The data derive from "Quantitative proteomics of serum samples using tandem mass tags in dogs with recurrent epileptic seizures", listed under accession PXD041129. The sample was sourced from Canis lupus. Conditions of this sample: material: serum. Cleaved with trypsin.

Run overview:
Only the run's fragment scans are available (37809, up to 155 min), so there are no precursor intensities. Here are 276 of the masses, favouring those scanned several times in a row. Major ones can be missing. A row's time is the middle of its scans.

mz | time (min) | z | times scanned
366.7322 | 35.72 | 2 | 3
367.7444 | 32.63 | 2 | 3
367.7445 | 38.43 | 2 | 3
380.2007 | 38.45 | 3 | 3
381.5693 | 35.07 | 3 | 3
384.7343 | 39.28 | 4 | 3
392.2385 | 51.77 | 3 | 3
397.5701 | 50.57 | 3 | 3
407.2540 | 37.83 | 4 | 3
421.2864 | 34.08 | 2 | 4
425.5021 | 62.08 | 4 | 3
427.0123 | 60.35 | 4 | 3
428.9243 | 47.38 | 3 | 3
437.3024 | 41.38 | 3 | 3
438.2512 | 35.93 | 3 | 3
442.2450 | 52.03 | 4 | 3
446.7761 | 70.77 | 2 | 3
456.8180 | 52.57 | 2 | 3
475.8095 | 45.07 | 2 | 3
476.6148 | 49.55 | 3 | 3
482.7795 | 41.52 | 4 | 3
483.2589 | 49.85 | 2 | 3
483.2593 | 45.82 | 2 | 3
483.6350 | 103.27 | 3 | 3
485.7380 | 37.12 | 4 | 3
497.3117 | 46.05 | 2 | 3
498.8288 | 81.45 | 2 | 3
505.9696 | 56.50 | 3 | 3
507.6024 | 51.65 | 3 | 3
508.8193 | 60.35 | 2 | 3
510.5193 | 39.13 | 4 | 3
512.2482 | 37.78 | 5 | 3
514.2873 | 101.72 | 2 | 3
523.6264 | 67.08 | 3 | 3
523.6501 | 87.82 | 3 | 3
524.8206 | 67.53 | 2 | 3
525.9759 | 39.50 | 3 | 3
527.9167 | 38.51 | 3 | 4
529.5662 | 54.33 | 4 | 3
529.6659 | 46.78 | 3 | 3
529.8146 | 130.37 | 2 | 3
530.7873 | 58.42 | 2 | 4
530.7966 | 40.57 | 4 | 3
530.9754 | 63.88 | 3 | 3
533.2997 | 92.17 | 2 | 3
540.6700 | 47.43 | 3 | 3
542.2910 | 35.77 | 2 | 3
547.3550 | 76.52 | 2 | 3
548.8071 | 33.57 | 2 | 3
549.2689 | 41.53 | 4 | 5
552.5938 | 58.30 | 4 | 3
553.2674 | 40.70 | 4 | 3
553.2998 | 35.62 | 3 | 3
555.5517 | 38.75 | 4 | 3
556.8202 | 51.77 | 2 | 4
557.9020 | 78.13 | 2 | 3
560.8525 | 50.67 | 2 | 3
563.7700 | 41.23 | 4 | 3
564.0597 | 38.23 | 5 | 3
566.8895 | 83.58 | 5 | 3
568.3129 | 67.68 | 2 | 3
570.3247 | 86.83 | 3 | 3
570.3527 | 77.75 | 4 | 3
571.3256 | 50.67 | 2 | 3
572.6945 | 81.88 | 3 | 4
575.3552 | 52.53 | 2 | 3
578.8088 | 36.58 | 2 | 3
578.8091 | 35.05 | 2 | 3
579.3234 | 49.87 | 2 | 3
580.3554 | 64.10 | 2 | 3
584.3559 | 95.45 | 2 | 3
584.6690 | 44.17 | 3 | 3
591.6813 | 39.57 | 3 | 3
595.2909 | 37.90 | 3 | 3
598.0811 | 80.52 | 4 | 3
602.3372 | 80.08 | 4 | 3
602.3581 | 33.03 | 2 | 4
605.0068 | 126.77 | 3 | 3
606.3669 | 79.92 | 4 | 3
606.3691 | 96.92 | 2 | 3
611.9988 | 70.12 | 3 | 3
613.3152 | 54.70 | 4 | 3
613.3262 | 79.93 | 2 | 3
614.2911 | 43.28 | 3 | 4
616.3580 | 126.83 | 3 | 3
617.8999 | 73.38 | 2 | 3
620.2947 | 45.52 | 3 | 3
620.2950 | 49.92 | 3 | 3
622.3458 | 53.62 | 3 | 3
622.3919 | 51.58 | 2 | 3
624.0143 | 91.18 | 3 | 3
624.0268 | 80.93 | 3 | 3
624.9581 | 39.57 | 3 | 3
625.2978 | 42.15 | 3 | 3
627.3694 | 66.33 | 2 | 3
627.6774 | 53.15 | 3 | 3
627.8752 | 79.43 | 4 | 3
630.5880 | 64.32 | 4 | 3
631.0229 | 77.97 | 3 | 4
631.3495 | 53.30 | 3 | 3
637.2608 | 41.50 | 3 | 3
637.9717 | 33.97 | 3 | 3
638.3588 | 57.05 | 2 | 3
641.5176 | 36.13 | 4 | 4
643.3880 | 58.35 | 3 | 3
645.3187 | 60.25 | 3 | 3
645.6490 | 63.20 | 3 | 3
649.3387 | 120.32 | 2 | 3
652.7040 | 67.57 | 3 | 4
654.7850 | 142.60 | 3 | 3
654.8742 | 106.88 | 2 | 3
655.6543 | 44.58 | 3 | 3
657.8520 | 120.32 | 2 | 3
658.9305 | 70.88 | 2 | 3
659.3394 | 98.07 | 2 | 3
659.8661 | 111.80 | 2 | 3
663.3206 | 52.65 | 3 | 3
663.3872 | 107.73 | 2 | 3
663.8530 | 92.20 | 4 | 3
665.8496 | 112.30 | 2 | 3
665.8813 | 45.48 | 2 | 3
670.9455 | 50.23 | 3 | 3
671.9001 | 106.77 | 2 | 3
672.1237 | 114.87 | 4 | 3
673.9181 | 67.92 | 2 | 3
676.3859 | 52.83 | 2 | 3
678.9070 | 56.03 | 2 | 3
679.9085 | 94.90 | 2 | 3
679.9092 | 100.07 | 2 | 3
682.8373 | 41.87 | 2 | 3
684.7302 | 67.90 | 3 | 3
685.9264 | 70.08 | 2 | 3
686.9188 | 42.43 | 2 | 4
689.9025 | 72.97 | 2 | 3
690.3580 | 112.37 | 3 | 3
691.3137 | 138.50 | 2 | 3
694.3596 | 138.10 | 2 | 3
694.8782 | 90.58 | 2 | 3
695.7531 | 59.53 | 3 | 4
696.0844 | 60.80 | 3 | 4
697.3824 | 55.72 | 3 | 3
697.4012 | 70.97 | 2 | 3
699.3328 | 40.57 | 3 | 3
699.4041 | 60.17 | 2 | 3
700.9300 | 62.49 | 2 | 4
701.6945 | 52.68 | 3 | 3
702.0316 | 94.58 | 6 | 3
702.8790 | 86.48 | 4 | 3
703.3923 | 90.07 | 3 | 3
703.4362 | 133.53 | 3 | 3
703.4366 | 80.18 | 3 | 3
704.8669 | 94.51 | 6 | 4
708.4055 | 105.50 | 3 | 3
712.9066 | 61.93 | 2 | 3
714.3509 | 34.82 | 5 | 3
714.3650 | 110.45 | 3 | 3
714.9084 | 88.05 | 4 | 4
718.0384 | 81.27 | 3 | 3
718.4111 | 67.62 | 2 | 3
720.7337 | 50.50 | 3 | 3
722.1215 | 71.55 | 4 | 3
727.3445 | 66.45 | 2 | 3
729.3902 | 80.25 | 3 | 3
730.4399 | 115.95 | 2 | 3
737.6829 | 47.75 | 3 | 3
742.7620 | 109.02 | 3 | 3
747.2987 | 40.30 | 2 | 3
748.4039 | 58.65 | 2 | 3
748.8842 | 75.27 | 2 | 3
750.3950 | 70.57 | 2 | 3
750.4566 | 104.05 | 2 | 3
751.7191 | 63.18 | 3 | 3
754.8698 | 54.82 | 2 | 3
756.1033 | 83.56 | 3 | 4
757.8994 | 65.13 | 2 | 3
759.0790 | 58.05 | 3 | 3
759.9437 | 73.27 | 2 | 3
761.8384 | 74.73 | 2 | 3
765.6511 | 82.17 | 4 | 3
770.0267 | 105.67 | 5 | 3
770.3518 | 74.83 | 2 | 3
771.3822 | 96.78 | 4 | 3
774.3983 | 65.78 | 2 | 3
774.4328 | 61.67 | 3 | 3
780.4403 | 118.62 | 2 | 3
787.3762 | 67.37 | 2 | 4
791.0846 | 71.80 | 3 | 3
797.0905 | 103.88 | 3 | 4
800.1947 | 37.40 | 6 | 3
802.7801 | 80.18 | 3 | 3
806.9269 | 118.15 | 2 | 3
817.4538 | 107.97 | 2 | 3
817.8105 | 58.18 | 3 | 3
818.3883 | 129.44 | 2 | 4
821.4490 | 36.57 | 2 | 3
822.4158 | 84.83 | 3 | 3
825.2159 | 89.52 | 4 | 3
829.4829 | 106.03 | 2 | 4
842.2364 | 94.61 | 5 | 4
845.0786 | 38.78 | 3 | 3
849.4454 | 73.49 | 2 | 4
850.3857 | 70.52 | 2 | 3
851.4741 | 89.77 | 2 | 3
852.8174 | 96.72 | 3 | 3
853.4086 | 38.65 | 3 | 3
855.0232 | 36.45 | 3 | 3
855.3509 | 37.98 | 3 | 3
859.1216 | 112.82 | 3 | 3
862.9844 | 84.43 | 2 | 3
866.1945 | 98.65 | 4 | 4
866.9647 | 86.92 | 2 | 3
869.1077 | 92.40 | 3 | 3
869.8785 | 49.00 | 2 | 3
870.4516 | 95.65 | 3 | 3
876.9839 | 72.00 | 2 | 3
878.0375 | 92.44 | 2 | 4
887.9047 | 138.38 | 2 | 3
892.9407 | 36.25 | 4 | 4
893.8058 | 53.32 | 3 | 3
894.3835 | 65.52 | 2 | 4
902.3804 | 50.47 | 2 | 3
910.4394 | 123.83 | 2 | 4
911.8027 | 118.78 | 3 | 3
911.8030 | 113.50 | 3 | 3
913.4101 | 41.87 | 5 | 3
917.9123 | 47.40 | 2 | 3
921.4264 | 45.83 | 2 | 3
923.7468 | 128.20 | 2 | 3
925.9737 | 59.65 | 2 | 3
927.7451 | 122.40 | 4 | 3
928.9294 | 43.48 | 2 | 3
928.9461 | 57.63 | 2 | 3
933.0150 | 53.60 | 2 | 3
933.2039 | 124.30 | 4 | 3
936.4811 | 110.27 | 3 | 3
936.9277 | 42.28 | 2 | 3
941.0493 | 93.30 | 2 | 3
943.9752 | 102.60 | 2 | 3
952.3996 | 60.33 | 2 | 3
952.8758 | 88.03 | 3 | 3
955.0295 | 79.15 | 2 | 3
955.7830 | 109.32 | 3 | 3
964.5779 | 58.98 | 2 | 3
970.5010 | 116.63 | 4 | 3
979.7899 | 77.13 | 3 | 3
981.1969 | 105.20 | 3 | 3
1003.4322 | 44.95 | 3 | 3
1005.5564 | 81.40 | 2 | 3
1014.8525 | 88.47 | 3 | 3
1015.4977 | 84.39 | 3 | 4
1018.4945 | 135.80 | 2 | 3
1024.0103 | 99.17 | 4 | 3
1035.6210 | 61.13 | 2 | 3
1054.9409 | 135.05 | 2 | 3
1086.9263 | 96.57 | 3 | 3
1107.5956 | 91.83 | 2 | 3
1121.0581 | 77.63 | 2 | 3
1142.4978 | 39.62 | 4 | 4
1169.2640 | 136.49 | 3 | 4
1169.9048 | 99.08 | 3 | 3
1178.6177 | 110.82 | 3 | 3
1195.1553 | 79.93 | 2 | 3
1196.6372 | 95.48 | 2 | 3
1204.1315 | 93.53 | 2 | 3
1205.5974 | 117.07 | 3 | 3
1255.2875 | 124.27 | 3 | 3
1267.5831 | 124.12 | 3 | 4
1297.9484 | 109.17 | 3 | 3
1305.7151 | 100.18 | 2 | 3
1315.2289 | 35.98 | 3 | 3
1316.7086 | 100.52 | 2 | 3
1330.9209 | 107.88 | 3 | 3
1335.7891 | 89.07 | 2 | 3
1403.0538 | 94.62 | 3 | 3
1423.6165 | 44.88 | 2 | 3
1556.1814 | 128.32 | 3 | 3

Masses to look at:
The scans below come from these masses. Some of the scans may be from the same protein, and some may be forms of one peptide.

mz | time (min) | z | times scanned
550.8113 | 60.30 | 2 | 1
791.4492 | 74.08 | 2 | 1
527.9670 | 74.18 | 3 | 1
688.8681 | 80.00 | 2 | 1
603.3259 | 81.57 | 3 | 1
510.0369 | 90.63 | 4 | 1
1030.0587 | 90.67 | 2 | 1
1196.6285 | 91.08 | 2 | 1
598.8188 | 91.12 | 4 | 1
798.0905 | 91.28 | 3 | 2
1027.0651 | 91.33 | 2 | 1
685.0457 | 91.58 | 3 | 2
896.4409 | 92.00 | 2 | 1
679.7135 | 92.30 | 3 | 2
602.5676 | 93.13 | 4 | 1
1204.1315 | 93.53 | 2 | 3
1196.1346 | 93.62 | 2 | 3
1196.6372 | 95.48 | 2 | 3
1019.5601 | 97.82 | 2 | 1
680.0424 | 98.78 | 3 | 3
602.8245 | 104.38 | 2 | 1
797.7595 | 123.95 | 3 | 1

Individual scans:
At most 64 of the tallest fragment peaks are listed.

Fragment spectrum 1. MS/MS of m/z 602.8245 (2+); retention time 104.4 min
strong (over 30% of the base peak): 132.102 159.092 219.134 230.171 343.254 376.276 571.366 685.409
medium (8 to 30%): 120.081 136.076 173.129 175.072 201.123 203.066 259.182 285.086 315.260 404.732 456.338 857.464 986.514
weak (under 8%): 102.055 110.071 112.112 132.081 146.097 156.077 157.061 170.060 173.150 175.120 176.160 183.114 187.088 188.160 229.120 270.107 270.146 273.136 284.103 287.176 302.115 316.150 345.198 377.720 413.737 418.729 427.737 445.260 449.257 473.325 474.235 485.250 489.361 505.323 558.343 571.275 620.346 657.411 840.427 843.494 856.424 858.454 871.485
Interpretation: (+229.16)-LLDNWDSL
ID confidence: 0.99
From: Apolipoprotein A-I (APOA1, P02648)
Ion assignments:
159.092,Imm-W
685.409,b4
230.171,whole tag
571.366,b3
219.134,y2
132.102,y1
343.254,b1
986.514,b6
456.338,b2
315.260,a1
175.072,int DS-CO
203.066,int DS
201.123,y2-H2O
657.411,a4
843.494,a5
316.150,y3-H2O
871.485,b5
302.115,int WD
229.120,int LD

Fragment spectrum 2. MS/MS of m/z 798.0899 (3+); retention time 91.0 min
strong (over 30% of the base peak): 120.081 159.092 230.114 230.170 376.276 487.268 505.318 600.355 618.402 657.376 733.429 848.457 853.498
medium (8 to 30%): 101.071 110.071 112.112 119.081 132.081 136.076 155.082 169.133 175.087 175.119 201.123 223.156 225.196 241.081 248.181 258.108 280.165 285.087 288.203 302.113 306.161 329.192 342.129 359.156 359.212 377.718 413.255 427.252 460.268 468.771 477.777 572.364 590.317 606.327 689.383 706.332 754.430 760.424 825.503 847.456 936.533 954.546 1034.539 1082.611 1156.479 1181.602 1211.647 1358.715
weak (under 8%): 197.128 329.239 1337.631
Interpretation: (+229.16)-EQIGPVTQEFWDN(+0.98)LEK(+229.16)
ID confidence: 0.50
Could also be: (+229.16)-EQLGPVTQEFWDN(+0.98)LEK(+229.16) (confidence 0.50)
These differ only by I and L, which have the same mass.
From: Apolipoprotein A-I (APOA1, P02648)
Ion assignments under the best match:
120.081,Imm-F
159.092,Imm-W
657.376,b4
505.318,y2
376.276,y1
230.170,whole tag
853.498,b6
848.457,y5
733.429,y4
618.402,y3
600.355,b3
487.268,b2
230.114,int TQ
169.133,int PV-CO
359.156,int TQE
258.108,int QE
825.503,a6
1034.539,y6
101.071,Imm-Q
1211.647,b9
954.546,b7
1358.715,b10
572.364,a3
359.212,b1
155.082,int GP
1082.611,b8
201.123,int VT
936.533,b7-H2O
754.430,b5
1181.602,y7
302.113,int WD
197.128,int PV

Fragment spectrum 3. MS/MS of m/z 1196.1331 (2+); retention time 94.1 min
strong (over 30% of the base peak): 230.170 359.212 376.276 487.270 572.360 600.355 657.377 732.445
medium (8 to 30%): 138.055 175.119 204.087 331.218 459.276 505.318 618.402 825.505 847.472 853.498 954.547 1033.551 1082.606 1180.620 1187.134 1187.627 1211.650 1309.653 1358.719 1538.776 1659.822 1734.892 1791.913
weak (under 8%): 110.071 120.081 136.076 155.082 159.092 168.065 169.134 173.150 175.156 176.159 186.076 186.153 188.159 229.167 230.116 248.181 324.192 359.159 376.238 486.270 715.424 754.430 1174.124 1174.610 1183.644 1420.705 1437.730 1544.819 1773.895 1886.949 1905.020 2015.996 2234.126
Interpretation: (+229.16)-EQIGPVTQEFWDNLEK(+229.16)
ID confidence: 0.95
From: Apolipoprotein A-I (APOA1, P02648)
Ion assignments:
230.170,whole tag
487.270,b2
600.355,b3
376.276,y1
732.445,y4
359.212,b1
657.377,b4
572.360,a3
505.318,y2
1187.627,precursor-NH3++
1791.913,y13
853.498,b6
459.276,a2
847.472,y5
1033.551,y6
1659.822,b12
1180.620,y7
331.218,a1
1211.650,b9
618.402,y3
1538.776,y10
825.505,a6
1187.134,precursor-H2O++
954.547,b7
1309.653,y8
1358.719,b10
1734.892,y12
1082.606,b8
159.092,Imm-W
1437.730,y9
715.424,y4-NH3
754.430,b5
359.159,int TQE
2015.996,b15
230.116,int TQ
1420.705,y9-NH3
120.081,Imm-F
155.082,int GP
1886.949,b14

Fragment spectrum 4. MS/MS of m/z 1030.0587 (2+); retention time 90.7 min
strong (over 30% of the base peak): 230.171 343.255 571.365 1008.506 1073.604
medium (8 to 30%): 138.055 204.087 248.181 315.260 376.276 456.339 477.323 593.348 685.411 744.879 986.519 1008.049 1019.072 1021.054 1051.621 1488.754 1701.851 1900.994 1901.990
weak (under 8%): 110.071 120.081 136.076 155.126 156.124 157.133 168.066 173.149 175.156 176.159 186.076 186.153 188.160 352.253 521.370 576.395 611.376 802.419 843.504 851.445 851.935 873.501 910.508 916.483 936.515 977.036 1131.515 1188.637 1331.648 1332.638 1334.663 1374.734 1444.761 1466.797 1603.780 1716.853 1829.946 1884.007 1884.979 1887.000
Against scan 1, this peptide measures about 854.47 Da heavier. Recurring here: scan 1's b1, b2, b3 and b4.
Interpretation: (+229.16)-LLDNWDSLSSTVTK(+229.16) plus a sodium ion in place of a proton (+21.982 Da), site not determined
ID confidence: 0.90
From: Apolipoprotein A-I (APOA1, P02648)
Ion assignments:
230.171,whole tag
571.365,b3
1008.506,b6
343.255,b1
376.276,y1
1021.054,precursor-H2O++
1488.754,y11
315.260,a1
456.339,b2
744.879,y11++
1051.621,y8
477.323,y2
685.411,b4
1716.853,y13
1603.780,y12
1188.637,y9
576.395,y3

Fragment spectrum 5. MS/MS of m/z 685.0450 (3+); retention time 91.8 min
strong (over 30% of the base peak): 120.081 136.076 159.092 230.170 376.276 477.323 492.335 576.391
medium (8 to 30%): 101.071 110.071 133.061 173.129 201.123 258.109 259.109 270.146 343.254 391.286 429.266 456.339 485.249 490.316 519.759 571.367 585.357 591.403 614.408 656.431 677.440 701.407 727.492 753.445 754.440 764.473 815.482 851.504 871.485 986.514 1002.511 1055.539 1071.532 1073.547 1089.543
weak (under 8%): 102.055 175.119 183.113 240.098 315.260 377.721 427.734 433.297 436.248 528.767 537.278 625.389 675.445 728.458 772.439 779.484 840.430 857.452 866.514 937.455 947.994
Interpretation: none found

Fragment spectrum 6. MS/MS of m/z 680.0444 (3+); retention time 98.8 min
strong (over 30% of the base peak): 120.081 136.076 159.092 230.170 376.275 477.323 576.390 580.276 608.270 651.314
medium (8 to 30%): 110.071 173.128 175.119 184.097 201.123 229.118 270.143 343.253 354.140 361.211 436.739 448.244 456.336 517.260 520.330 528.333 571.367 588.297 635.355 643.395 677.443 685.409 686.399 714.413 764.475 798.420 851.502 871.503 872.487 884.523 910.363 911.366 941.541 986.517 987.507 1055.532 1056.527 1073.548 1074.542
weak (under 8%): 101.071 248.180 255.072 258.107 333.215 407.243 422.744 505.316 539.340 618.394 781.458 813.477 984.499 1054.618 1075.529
Interpretation: (+229.16)-LLDNWDSLSSTVTK(+229.16) via the M+1 peak
ID confidence: 0.60
Could also be: (+229.16)-LLDN(+0.98)WDSLSSTVTK(+229.16) (confidence 0.25)
Deamidation and a 13C precursor both add about 1 Da.
From: Apolipoprotein A-I (APOA1, P02648)
Ion assignments under the best match:
477.323,y2
159.092,Imm-W
376.275,y1
230.170,whole tag
576.390,y3
571.367,b3
685.409,b4
851.502,y6
1056.527,b7-NH3
1074.542,b7 M+1
1073.548,b7
1055.532,b7-H2O
677.443,y4
343.253,b1
764.475,y5
986.517,b6
456.336,b2

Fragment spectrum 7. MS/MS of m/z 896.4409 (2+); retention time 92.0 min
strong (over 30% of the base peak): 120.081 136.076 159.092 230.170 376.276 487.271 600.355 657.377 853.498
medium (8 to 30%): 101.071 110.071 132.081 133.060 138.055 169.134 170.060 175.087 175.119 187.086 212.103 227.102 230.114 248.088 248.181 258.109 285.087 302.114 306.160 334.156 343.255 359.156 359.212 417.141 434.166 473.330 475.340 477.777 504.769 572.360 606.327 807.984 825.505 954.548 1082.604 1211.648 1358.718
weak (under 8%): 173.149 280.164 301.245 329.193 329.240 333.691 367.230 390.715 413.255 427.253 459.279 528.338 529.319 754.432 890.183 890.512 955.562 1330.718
Interpretation: (+229.16)-EQIGPVTQEFWDN
ID confidence: 0.50
Could also be: (+229.16)-EQLGPVTQEFWDN (confidence 0.50)
These differ only by I and L, which have the same mass.
From: Apolipoprotein A-I (APOA1, P02648)
Ion assignments under the best match:
159.092,Imm-W
230.170,whole tag
120.081,Imm-F
657.377,b4
853.498,b6
600.355,b3
487.271,b2
1211.648,b9
230.114,int TQ
825.505,a6
359.156,int TQE
954.548,b7
302.114,int WD
572.360,a3
359.212,b1
1358.718,b10
417.141,y3-NH3
334.156,int FW
212.103,int TQ-H2O
101.071,Imm-Q
258.109,int QE
1082.604,b8
306.160,int FW-CO
248.088,y2
434.166,y3
133.060,y1
754.432,b5
1330.718,a10
459.279,a2

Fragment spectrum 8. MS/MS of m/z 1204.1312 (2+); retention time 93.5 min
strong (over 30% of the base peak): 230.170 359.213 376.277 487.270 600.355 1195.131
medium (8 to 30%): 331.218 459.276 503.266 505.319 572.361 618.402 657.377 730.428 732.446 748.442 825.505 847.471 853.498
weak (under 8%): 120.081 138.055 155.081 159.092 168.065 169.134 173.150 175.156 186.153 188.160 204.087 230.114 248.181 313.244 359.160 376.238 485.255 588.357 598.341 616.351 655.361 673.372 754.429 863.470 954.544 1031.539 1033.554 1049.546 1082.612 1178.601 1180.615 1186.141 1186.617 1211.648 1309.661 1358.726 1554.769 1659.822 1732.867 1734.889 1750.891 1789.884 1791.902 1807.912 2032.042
Interpretation: (+229.16)-EQIGPVTQEFW(+15.99)DNLEK(+229.16)
ID confidence: 0.35
Could also be: (+229.16)-EQLGPVTQEFW(+15.99)DNLEK(+229.16) (confidence 0.35)
These differ only by I and L, which have the same mass.
From: Apolipoprotein A-I (APOA1, P02648), if the peptide is right
Ion assignments under the best match:
230.170,whole tag
487.270,b2
376.277,y1
359.213,b1
1195.131,precursor-H2O++
600.355,b3
732.446,y4
657.377,b4
572.361,a3
505.319,y2
331.218,a1
459.276,a2
853.498,b6
618.402,y3
825.505,a6
847.471,y5
1211.648,b9
1807.912,y13
159.092,Imm-W
954.544,b7
1082.612,b8
1049.546,y6
230.114,int TQ
1358.726,b10
1554.769,y10
1031.539,y6-H2O
2032.042,y15-NH3
754.429,b5
155.081,int GP
1178.601,y7-H2O
120.081,Imm-F
1732.867,y12-H2O
1750.891,y12

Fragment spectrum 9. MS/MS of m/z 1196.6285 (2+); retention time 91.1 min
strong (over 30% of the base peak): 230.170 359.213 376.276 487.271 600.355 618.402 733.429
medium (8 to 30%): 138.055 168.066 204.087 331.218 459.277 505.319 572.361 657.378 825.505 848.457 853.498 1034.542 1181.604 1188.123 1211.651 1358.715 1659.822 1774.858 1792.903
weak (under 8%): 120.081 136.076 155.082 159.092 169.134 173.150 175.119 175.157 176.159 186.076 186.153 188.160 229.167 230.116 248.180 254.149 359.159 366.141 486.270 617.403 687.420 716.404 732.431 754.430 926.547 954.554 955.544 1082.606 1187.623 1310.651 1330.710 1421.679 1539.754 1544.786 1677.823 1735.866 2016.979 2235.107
Interpretation: (+229.16)-EQIGPVTQEFWDN(+0.98)LEK(+229.16)
ID confidence: 0.50
Could also be: (+229.16)-EQLGPVTQEFWDN(+0.98)LEK(+229.16) (confidence 0.50)
These differ only by I and L, which have the same mass.
From: Apolipoprotein A-I (APOA1, P02648)
Ion assignments under the best match:
618.402,y3
230.170,whole tag
487.271,b2
733.429,y4
376.276,y1
600.355,b3
359.213,b1
657.378,b4
572.361,a3
505.319,y2
1774.858,b13
853.498,b6
1659.822,b12
1188.123,precursor-NH3++
825.505,a6
848.457,y5
1211.651,b9
459.277,a2
331.218,a1
1792.903,y13
1034.542,y6
1358.715,b10
1181.604,y7
1187.623,precursor-H2O++
954.554,b7
1539.754,y10
1735.866,y12
1082.606,b8
1310.651,y8
716.404,y4-NH3
359.159,int TQE
230.116,int TQ
159.092,Imm-W
754.430,b5
254.149,int GPV
2016.979,b15
120.081,Imm-F
1421.679,y9-NH3
155.082,int GP
1544.786,b11
926.547,a7

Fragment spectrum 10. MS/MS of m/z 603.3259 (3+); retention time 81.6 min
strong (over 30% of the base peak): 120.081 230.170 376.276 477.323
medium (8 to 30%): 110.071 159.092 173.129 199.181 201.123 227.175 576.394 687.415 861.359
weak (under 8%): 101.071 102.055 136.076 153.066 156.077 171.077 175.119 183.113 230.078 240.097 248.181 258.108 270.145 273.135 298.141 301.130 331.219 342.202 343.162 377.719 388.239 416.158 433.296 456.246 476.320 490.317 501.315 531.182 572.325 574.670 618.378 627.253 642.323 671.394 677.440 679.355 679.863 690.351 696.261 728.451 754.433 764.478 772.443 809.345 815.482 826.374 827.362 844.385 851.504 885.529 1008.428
Relative to scan 4, this peptide measures about 251.15 Da lighter. Recurring here: that scan's y1, y2 and y3.
Interpretation: LLDNWDSLSSTVTK(+229.16)
ID confidence: 0.99
From: Apolipoprotein A-I (APOA1, P02648)
Ion assignments:
477.323,y2
376.276,y1
230.170,whole tag
199.181,a2
576.394,y3
159.092,Imm-W
173.129,int SL-CO
201.123,int SL
227.175,b2
183.113,int SL-H2O
677.440,y4
230.078,int DN
827.362,b7-NH3
844.385,b7
764.478,y5
416.158,int DNW
851.504,y6
301.130,int NW
342.202,b3
642.323,b5
826.374,b7-H2O
343.162,int LDN
456.246,b4
273.135,int NW-CO
531.182,int DNWD

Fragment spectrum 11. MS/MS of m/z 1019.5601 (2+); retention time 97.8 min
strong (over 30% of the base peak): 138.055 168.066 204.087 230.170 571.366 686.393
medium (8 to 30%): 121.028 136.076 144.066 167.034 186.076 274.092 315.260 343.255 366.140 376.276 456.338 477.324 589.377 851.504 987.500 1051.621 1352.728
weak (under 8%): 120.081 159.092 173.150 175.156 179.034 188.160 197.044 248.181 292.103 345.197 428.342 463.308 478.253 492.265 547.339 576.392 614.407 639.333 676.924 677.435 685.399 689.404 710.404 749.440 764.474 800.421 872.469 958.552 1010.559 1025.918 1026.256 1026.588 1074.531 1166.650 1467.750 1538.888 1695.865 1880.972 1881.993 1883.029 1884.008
Relative to scan 10, this peptide measures about 230.15 Da heavier. Shared peaks include that scan's y1, y2, y3, y4, y5 and y6. Moved by the same mass: scan 10's b4 to 686.393, b5 to 872.469, b7 to 1074.531.
Interpretation: (+229.16)-LLDN(+0.98)WDSLSSTVTK(+229.16)
ID confidence: 0.99
From: Apolipoprotein A-I (APOA1, P02648)
Ion assignments:
230.170,whole tag
686.393,b4
571.366,b3
343.255,b1
1352.728,y10
376.276,y1
477.324,y2
315.260,a1
456.338,b2
1051.621,y8
987.500,b6
851.504,y6
1467.750,y11
159.092,Imm-W
576.392,y3
677.435,y4
1010.559,precursor-H2O++
764.474,y5
1166.650,y9
872.469,b5
1695.865,y13
428.342,a2
1074.531,b7

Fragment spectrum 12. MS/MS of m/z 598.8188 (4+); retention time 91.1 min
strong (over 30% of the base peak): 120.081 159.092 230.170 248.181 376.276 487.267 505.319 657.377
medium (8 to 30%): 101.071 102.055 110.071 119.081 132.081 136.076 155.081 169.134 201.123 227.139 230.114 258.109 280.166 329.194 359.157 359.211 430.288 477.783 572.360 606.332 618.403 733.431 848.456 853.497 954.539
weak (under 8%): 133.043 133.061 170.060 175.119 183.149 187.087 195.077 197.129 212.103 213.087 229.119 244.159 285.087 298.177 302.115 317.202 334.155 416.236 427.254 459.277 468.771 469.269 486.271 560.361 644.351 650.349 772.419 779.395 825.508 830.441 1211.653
Interpretation: (+229.16)-EQIGPVTQEFWDN(+0.98)LEK(+229.16)
ID confidence: 0.50
Could also be: (+229.16)-EQLGPVTQEFWDN(+0.98)LEK(+229.16) (confidence 0.50)
These differ only by I and L, which have the same mass.
From: Apolipoprotein A-I (APOA1, P02648)
Ion assignments under the best match:
505.319,y2
159.092,Imm-W
657.377,b4
376.276,y1
120.081,Imm-F
487.267,b2
230.170,whole tag
853.497,b6
230.114,int TQ
733.431,y4
201.123,int VT
169.134,int PV-CO
848.456,y5
618.403,y3
102.055,Imm-E
359.157,int TQE
359.211,b1
101.071,Imm-Q
155.081,int GP
572.360,a3
954.539,b7
258.109,int QE
280.166,int PVT-H2O
244.159,y2-H2O++
825.508,a6
1211.653,b9
229.119,int N(+0.98)L
298.177,int PVT
302.115,int WD
197.129,int PV
830.441,y5-H2O
212.103,int TQ-H2O
459.277,a2
334.155,int FW

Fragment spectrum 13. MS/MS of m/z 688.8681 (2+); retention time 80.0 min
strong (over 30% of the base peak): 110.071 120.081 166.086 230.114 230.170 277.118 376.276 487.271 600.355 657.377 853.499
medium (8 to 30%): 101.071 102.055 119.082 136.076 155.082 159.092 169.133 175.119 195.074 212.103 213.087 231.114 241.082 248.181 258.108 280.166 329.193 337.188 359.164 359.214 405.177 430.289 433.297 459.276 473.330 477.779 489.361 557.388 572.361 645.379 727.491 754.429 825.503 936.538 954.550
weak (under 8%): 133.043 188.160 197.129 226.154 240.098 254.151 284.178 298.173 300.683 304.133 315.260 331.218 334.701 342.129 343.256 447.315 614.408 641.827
Interpretation: (+229.16)-EQIGPVTQEF
ID confidence: 0.50
Could also be: (+229.16)-EQLGPVTQEF (confidence 0.50)
These differ only by I and L, which have the same mass.
From: Apolipoprotein A-I (APOA1, P02648)
Ion assignments under the best match:
657.377,b4
230.170,whole tag
120.081,Imm-F
487.271,b2
166.086,y1
600.355,b3
853.499,b6
277.118,y2-H2O
825.503,a6
101.071,Imm-Q
359.214,b1
572.361,a3
102.055,Imm-E
754.429,b5
954.550,b7
936.538,b7-H2O
459.276,a2
405.177,y3-H2O
331.218,a1
254.151,int GPV

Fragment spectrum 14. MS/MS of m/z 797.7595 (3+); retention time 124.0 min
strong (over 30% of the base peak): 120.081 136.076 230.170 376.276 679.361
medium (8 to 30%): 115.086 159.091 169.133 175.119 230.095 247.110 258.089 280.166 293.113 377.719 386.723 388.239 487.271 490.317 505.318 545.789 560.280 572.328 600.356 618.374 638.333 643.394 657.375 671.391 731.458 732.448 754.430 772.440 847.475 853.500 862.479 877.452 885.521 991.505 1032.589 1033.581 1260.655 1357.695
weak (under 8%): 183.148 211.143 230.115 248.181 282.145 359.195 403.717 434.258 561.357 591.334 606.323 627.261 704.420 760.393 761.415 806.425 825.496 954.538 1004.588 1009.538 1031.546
Same neutral mass as scan 3, in a different charge state, but 30 min later. Recurring here: that scan's b4, b5, b6, b7, y1, y2, y4 and y5.
Interpretation: (+229.16)-EQIGPVTQEFWDNLEK(+229.16)
ID confidence: 0.95
From: Apolipoprotein A-I (APOA1, P02648)
Ion assignments:
120.081,Imm-F
230.170,whole tag
376.276,y1
159.091,Imm-W
657.375,b4
505.318,y2
754.430,b5
853.500,b6
732.448,y4
847.475,y5
600.356,b3
487.271,b2
954.538,b7
Likely interfering peptide: (+229.16)-SSFSPAANVLLSPLSVATALSALSLGAEQR/4 at m/z 797.44, with y1 175.119, y5 560.280, b4 638.333, y7 760.393, b6 806.425, b8 991.505, y10 1031.546

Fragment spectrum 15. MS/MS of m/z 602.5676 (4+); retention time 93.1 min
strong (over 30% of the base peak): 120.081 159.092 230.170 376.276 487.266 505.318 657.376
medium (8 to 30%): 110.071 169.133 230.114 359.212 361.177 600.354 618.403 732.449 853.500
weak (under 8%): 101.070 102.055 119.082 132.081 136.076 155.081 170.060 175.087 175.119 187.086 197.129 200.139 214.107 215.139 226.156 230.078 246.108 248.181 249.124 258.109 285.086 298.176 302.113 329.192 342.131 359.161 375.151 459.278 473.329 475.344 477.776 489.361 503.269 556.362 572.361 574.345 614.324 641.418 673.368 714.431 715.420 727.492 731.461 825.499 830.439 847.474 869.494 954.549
Compared with scan 14, this peptide measures about 15.98 Da heavier. The peaks in common include scan 14's b3, b4, b6, b7, y1, y2, y4 and y5.
Interpretation: (+229.16)-EQIGPVTQEFW(+15.99)DNLEK(+229.16)
ID confidence: 0.65
From: Apolipoprotein A-I (APOA1, P02648), if the peptide is right
Ion assignments:
376.276,y1
505.318,y2
120.081,Imm-F
159.092,Imm-W
657.376,b4
230.170,whole tag
487.266,b2
600.354,b3
169.133,int PV-CO
853.500,b6
618.403,y3
732.449,y4
359.212,b1
230.114,int TQ
572.361,a3
847.474,y5
830.439,y5-NH3
102.055,Imm-E
197.129,int PV
825.499,a6
155.081,int GP
101.070,Imm-Q
230.078,int DN
459.278,a2
298.176,int PVT
714.431,y4-H2O
954.549,b7
715.420,y4-NH3
258.109,int QE

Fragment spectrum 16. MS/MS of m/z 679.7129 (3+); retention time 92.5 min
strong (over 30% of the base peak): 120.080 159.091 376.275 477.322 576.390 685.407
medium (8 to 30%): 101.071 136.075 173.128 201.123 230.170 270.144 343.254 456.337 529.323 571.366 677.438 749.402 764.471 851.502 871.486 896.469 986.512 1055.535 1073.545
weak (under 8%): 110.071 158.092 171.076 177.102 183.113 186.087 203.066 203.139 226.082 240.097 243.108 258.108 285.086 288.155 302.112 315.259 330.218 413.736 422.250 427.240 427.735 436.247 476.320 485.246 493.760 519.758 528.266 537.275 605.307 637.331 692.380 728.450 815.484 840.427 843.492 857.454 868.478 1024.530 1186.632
Compared with scan 10, the neutral mass is about 229.16 Da heavier. Recurring here: that scan's y1, y2, y3, y4, y5 and y6. Moved by the same mass: scan 10's b2 to 456.337, b3 to 571.366, b4 to 685.407, b5 to 871.486, b7 to 1073.545.
Interpretation: (+229.16)-LLDNWDSLSSTVTK(+229.16)
ID confidence: 0.99
From: Apolipoprotein A-I (APOA1, P02648)
Ion assignments:
477.322,y2
159.091,Imm-W
685.407,b4
376.275,y1
576.390,y3
230.170,whole tag
986.512,b6
1055.535,b7-H2O
1073.545,b7
571.366,b3
851.502,y6
677.438,y4
173.128,int SL-CO
764.471,y5
201.123,int SL
343.254,b1
456.337,b2
871.486,b5
270.144,int SLS-H2O
315.259,a1
302.112,int WD
203.066,int DS
843.492,a5
288.155,int SLS
1186.632,b8
183.113,int SL-H2O
330.218,y4-H2O++

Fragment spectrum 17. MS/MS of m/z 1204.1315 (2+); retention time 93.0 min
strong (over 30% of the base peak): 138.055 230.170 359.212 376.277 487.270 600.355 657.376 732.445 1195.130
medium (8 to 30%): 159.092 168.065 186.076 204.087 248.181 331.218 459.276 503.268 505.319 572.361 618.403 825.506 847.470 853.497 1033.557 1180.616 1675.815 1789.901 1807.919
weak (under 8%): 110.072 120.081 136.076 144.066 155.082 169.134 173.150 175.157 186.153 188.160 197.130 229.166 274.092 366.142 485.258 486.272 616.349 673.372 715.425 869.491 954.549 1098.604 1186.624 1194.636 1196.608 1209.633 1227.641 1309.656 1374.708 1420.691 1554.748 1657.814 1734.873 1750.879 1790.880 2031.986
Interpretation: not identified

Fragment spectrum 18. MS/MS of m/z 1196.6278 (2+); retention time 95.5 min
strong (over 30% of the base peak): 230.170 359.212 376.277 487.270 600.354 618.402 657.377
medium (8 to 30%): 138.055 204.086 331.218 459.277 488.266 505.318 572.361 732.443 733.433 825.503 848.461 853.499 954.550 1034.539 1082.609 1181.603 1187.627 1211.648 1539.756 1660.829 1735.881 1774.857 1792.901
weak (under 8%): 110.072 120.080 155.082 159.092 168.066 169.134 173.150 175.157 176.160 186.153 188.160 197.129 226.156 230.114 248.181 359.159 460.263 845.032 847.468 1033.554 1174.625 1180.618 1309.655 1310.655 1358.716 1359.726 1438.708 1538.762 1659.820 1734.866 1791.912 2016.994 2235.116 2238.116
Interpretation: (+229.16)-EQIGPVTQEFWDN(+0.98)LEK(+229.16)
ID confidence: 0.50
Could also be: (+229.16)-EQLGPVTQEFWDN(+0.98)LEK(+229.16) (confidence 0.50)
These differ only by I and L, which have the same mass.
From: Apolipoprotein A-I (APOA1, P02648)
Ion assignments under the best match:
230.170,whole tag
487.270,b2
376.277,y1
359.212,b1
600.354,b3
618.402,y3
657.377,b4
572.361,a3
505.318,y2
733.433,y4
1792.901,y13
459.277,a2
331.218,a1
853.499,b6
1187.627,precursor-H2O++
1034.539,y6
848.461,y5
1539.756,y10
825.503,a6
1181.603,y7
1211.648,b9
954.550,b7
1660.829,b12 M+1
1082.609,b8
1735.881,y12
1774.857,b13
159.092,Imm-W
1659.820,b12
1310.655,y8
1359.726,b10 M+1
169.134,int PV-CO
1358.716,b10
1438.708,y9
359.159,int TQE
120.080,Imm-F
230.114,int TQ
2016.994,b15
197.129,int PV
155.082,int GP

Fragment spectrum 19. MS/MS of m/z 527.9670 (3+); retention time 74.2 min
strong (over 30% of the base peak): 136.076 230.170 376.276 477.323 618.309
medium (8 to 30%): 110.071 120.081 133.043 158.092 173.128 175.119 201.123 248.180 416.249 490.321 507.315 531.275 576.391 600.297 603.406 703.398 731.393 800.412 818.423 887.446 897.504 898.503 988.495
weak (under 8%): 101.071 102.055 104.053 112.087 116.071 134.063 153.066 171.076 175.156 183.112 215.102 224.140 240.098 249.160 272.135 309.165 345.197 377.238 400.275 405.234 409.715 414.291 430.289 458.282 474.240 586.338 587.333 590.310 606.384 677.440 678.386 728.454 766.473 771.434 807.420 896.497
Relative to scan 10, the neutral mass is about 226.08 Da lighter. The peaks in common include scan 10's y1, y2, y3 and y4. Shifted by that mass: scan 10's b5 to 416.249 (b1 here), b7 to 618.309 (b3 here).
Interpretation: (+229.16)-WDSLSSTVTK(+229.16)
ID confidence: 0.99
From: Apolipoprotein A-I (APOA1, P02648)
Ion assignments:
477.323,y2
230.170,whole tag
376.276,y1
618.309,b3
731.393,b4
531.275,b2
576.391,y3
818.423,b5
173.128,int SL-CO
416.249,b1
600.297,b3-H2O
988.495,b7-H2O
887.446,b6-H2O
703.398,a4
800.412,b5-H2O
201.123,int SL
677.440,y4
590.310,a3
183.112,int SL-H2O

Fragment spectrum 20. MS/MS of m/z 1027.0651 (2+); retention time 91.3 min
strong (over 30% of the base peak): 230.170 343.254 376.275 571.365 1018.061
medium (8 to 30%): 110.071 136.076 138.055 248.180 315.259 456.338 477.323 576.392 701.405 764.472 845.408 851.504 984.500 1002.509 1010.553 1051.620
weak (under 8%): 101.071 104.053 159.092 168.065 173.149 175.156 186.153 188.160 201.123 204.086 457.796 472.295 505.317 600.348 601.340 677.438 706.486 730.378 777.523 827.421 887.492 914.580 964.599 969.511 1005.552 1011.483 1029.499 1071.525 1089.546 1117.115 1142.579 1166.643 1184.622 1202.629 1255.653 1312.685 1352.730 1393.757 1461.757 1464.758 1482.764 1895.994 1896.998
Interpretation: no reliable match

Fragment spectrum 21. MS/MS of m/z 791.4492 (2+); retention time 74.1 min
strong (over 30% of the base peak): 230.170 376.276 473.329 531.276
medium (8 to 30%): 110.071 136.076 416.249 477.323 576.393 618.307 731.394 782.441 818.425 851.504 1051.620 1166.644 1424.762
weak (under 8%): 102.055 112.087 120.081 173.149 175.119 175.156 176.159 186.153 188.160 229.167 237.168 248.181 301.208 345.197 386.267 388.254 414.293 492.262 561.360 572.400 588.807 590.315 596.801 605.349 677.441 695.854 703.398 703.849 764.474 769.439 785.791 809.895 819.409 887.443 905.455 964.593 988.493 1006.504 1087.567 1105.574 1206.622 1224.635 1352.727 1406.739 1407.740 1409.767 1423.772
Same neutral mass as scan 19, at another charge and at about the same time. The peaks in common include scan 19's b2, b3, b4, b5, y1, y2, y3 and y4.
Interpretation: (+229.16)-WDSLSSTVTK(+229.16)
ID confidence: 0.99
From: Apolipoprotein A-I (APOA1, P02648)
Ion assignments:
230.170,whole tag
531.276,b2
376.276,y1
477.323,y2
1051.620,y8
851.504,y6
618.307,b3
416.249,b1
1166.644,y9
818.425,b5
576.393,y3
782.441,precursor-H2O++
731.394,b4
764.474,y5
388.254,a1
677.441,y4
1006.504,b7
703.398,a4
1105.574,b8
905.455,b6
988.493,b7-H2O
964.593,y7
1087.567,b8-H2O
1206.622,b9
887.443,b6-H2O
590.315,a3

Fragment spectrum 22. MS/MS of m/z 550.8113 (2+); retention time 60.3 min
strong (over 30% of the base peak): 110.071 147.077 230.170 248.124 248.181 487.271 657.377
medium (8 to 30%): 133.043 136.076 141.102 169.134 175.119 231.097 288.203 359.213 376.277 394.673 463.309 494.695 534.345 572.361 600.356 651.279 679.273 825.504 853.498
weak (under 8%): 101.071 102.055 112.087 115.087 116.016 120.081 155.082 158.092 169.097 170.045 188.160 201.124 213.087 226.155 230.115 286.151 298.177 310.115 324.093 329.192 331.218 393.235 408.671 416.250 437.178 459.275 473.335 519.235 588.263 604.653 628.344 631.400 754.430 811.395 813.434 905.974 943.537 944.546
Interpretation: (+229.16)-EQIGPVTQ
ID confidence: 0.50
Could also be: (+229.16)-EQLGPVTQ (confidence 0.50)
These differ only by I and L, which have the same mass.
From: Apolipoprotein A-I (APOA1, P02648)
Ion assignments under the best match:
230.170,whole tag
147.077,y1
657.377,b4
487.271,b2
248.124,y2
600.356,b3
825.504,a6
359.213,b1
853.498,b6
231.097,y2-NH3
572.361,a3
102.055,Imm-E
230.115,y2-H2O
754.430,b5
101.071,Imm-Q
459.275,a2
298.177,int PVT
331.218,a1

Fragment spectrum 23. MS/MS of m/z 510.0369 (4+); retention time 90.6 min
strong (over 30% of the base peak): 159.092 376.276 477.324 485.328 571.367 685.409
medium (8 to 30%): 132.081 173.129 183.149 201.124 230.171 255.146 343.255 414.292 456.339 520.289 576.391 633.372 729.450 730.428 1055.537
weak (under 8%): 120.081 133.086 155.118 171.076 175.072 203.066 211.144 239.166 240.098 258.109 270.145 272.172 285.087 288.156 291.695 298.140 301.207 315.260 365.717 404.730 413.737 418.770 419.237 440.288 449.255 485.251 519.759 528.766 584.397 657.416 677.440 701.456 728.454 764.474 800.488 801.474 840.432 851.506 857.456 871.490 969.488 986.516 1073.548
Same neutral mass as scan 16, at another charge, but 2 min earlier. Recurring here: scan 16's b6, b7, y1, y2, y3, y4, y5 and y6.
Interpretation: (+229.16)-LLDNWDSLSSTVTK(+229.16)
ID confidence: 0.99
From: Apolipoprotein A-I (APOA1, P02648)
Ion assignments:
477.324,y2
159.092,Imm-W
376.276,y1
685.409,b4
571.367,b3
230.171,whole tag
173.129,int SL-CO
343.255,b1
576.391,y3
456.339,b2
201.124,int SL
1055.537,b7-H2O
986.516,b6
239.166,y2++
1073.548,b7
270.145,int SLS-H2O
677.440,y4
315.260,a1
203.066,int DS
851.506,y6
764.474,y5
871.490,b5
288.156,int SLS
657.416,a4
175.072,int SS
969.488,b6-NH3

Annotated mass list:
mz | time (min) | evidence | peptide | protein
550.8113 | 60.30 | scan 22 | (+229.16)-EQIGPVTQ (I or L uncertain) | APOA1
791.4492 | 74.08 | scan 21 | (+229.16)-WDSLSSTVTK(+229.16) | APOA1
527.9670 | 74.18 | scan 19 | (+229.16)-WDSLSSTVTK(+229.16) | APOA1
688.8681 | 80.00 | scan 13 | (+229.16)-EQIGPVTQEF (I or L uncertain) | APOA1
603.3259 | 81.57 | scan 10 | LLDNWDSLSSTVTK(+229.16) | APOA1
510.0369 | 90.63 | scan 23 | (+229.16)-LLDNWDSLSSTVTK(+229.16) | APOA1
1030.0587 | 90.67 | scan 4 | (+229.16)-LLDNWDSLSSTVTK(+229.16), carrying a sodium ion in place of a proton (+21.982 Da) at an undetermined site | APOA1
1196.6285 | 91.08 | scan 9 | (+229.16)-EQIGPVTQEFWDN(+0.98)LEK(+229.16) (I or L uncertain) | APOA1
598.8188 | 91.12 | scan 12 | (+229.16)-EQIGPVTQEFWDN(+0.98)LEK(+229.16) (I or L uncertain) | APOA1
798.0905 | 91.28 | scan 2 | (+229.16)-EQIGPVTQEFWDN(+0.98)LEK(+229.16) (I or L uncertain) | APOA1
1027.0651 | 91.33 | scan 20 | no label | -
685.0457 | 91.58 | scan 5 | no label | -
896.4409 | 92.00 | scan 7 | (+229.16)-EQIGPVTQEFWDN (I or L uncertain) | APOA1
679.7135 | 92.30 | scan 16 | (+229.16)-LLDNWDSLSSTVTK(+229.16) | APOA1
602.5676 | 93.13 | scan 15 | (+229.16)-EQIGPVTQEFW(+15.99)DNLEK(+229.16) (uncertain) | APOA1, if the peptide is right
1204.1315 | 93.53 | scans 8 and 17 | (+229.16)-EQIGPVTQEFW(+15.99)DNLEK(+229.16) (only a guess) | APOA1, if the peptide is right
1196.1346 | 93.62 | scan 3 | (+229.16)-EQIGPVTQEFWDNLEK(+229.16) | APOA1
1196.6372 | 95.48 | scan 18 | (+229.16)-EQIGPVTQEFWDN(+0.98)LEK(+229.16) (I or L uncertain) | APOA1
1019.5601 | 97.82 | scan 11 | (+229.16)-LLDN(+0.98)WDSLSSTVTK(+229.16) | APOA1
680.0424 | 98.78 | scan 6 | (+229.16)-LLDNWDSLSSTVTK(+229.16) via the M+1 peak (uncertain) | APOA1
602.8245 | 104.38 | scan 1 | (+229.16)-LLDNWDSL | APOA1
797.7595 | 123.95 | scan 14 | (+229.16)-EQIGPVTQEFWDNLEK(+229.16) | APOA1

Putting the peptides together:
- Scans 1, 2, 3, 4, 6, 7, 9, 10, 11, 12, 13, 14, 16, 18, 19, 21, 22 and 23: 7 peptides of Apolipoprotein A-I (APOA1, P02648). These scans cover residues 69-82 and 85-100 of its 266 residues. Scans 8 and 15 may belong here too.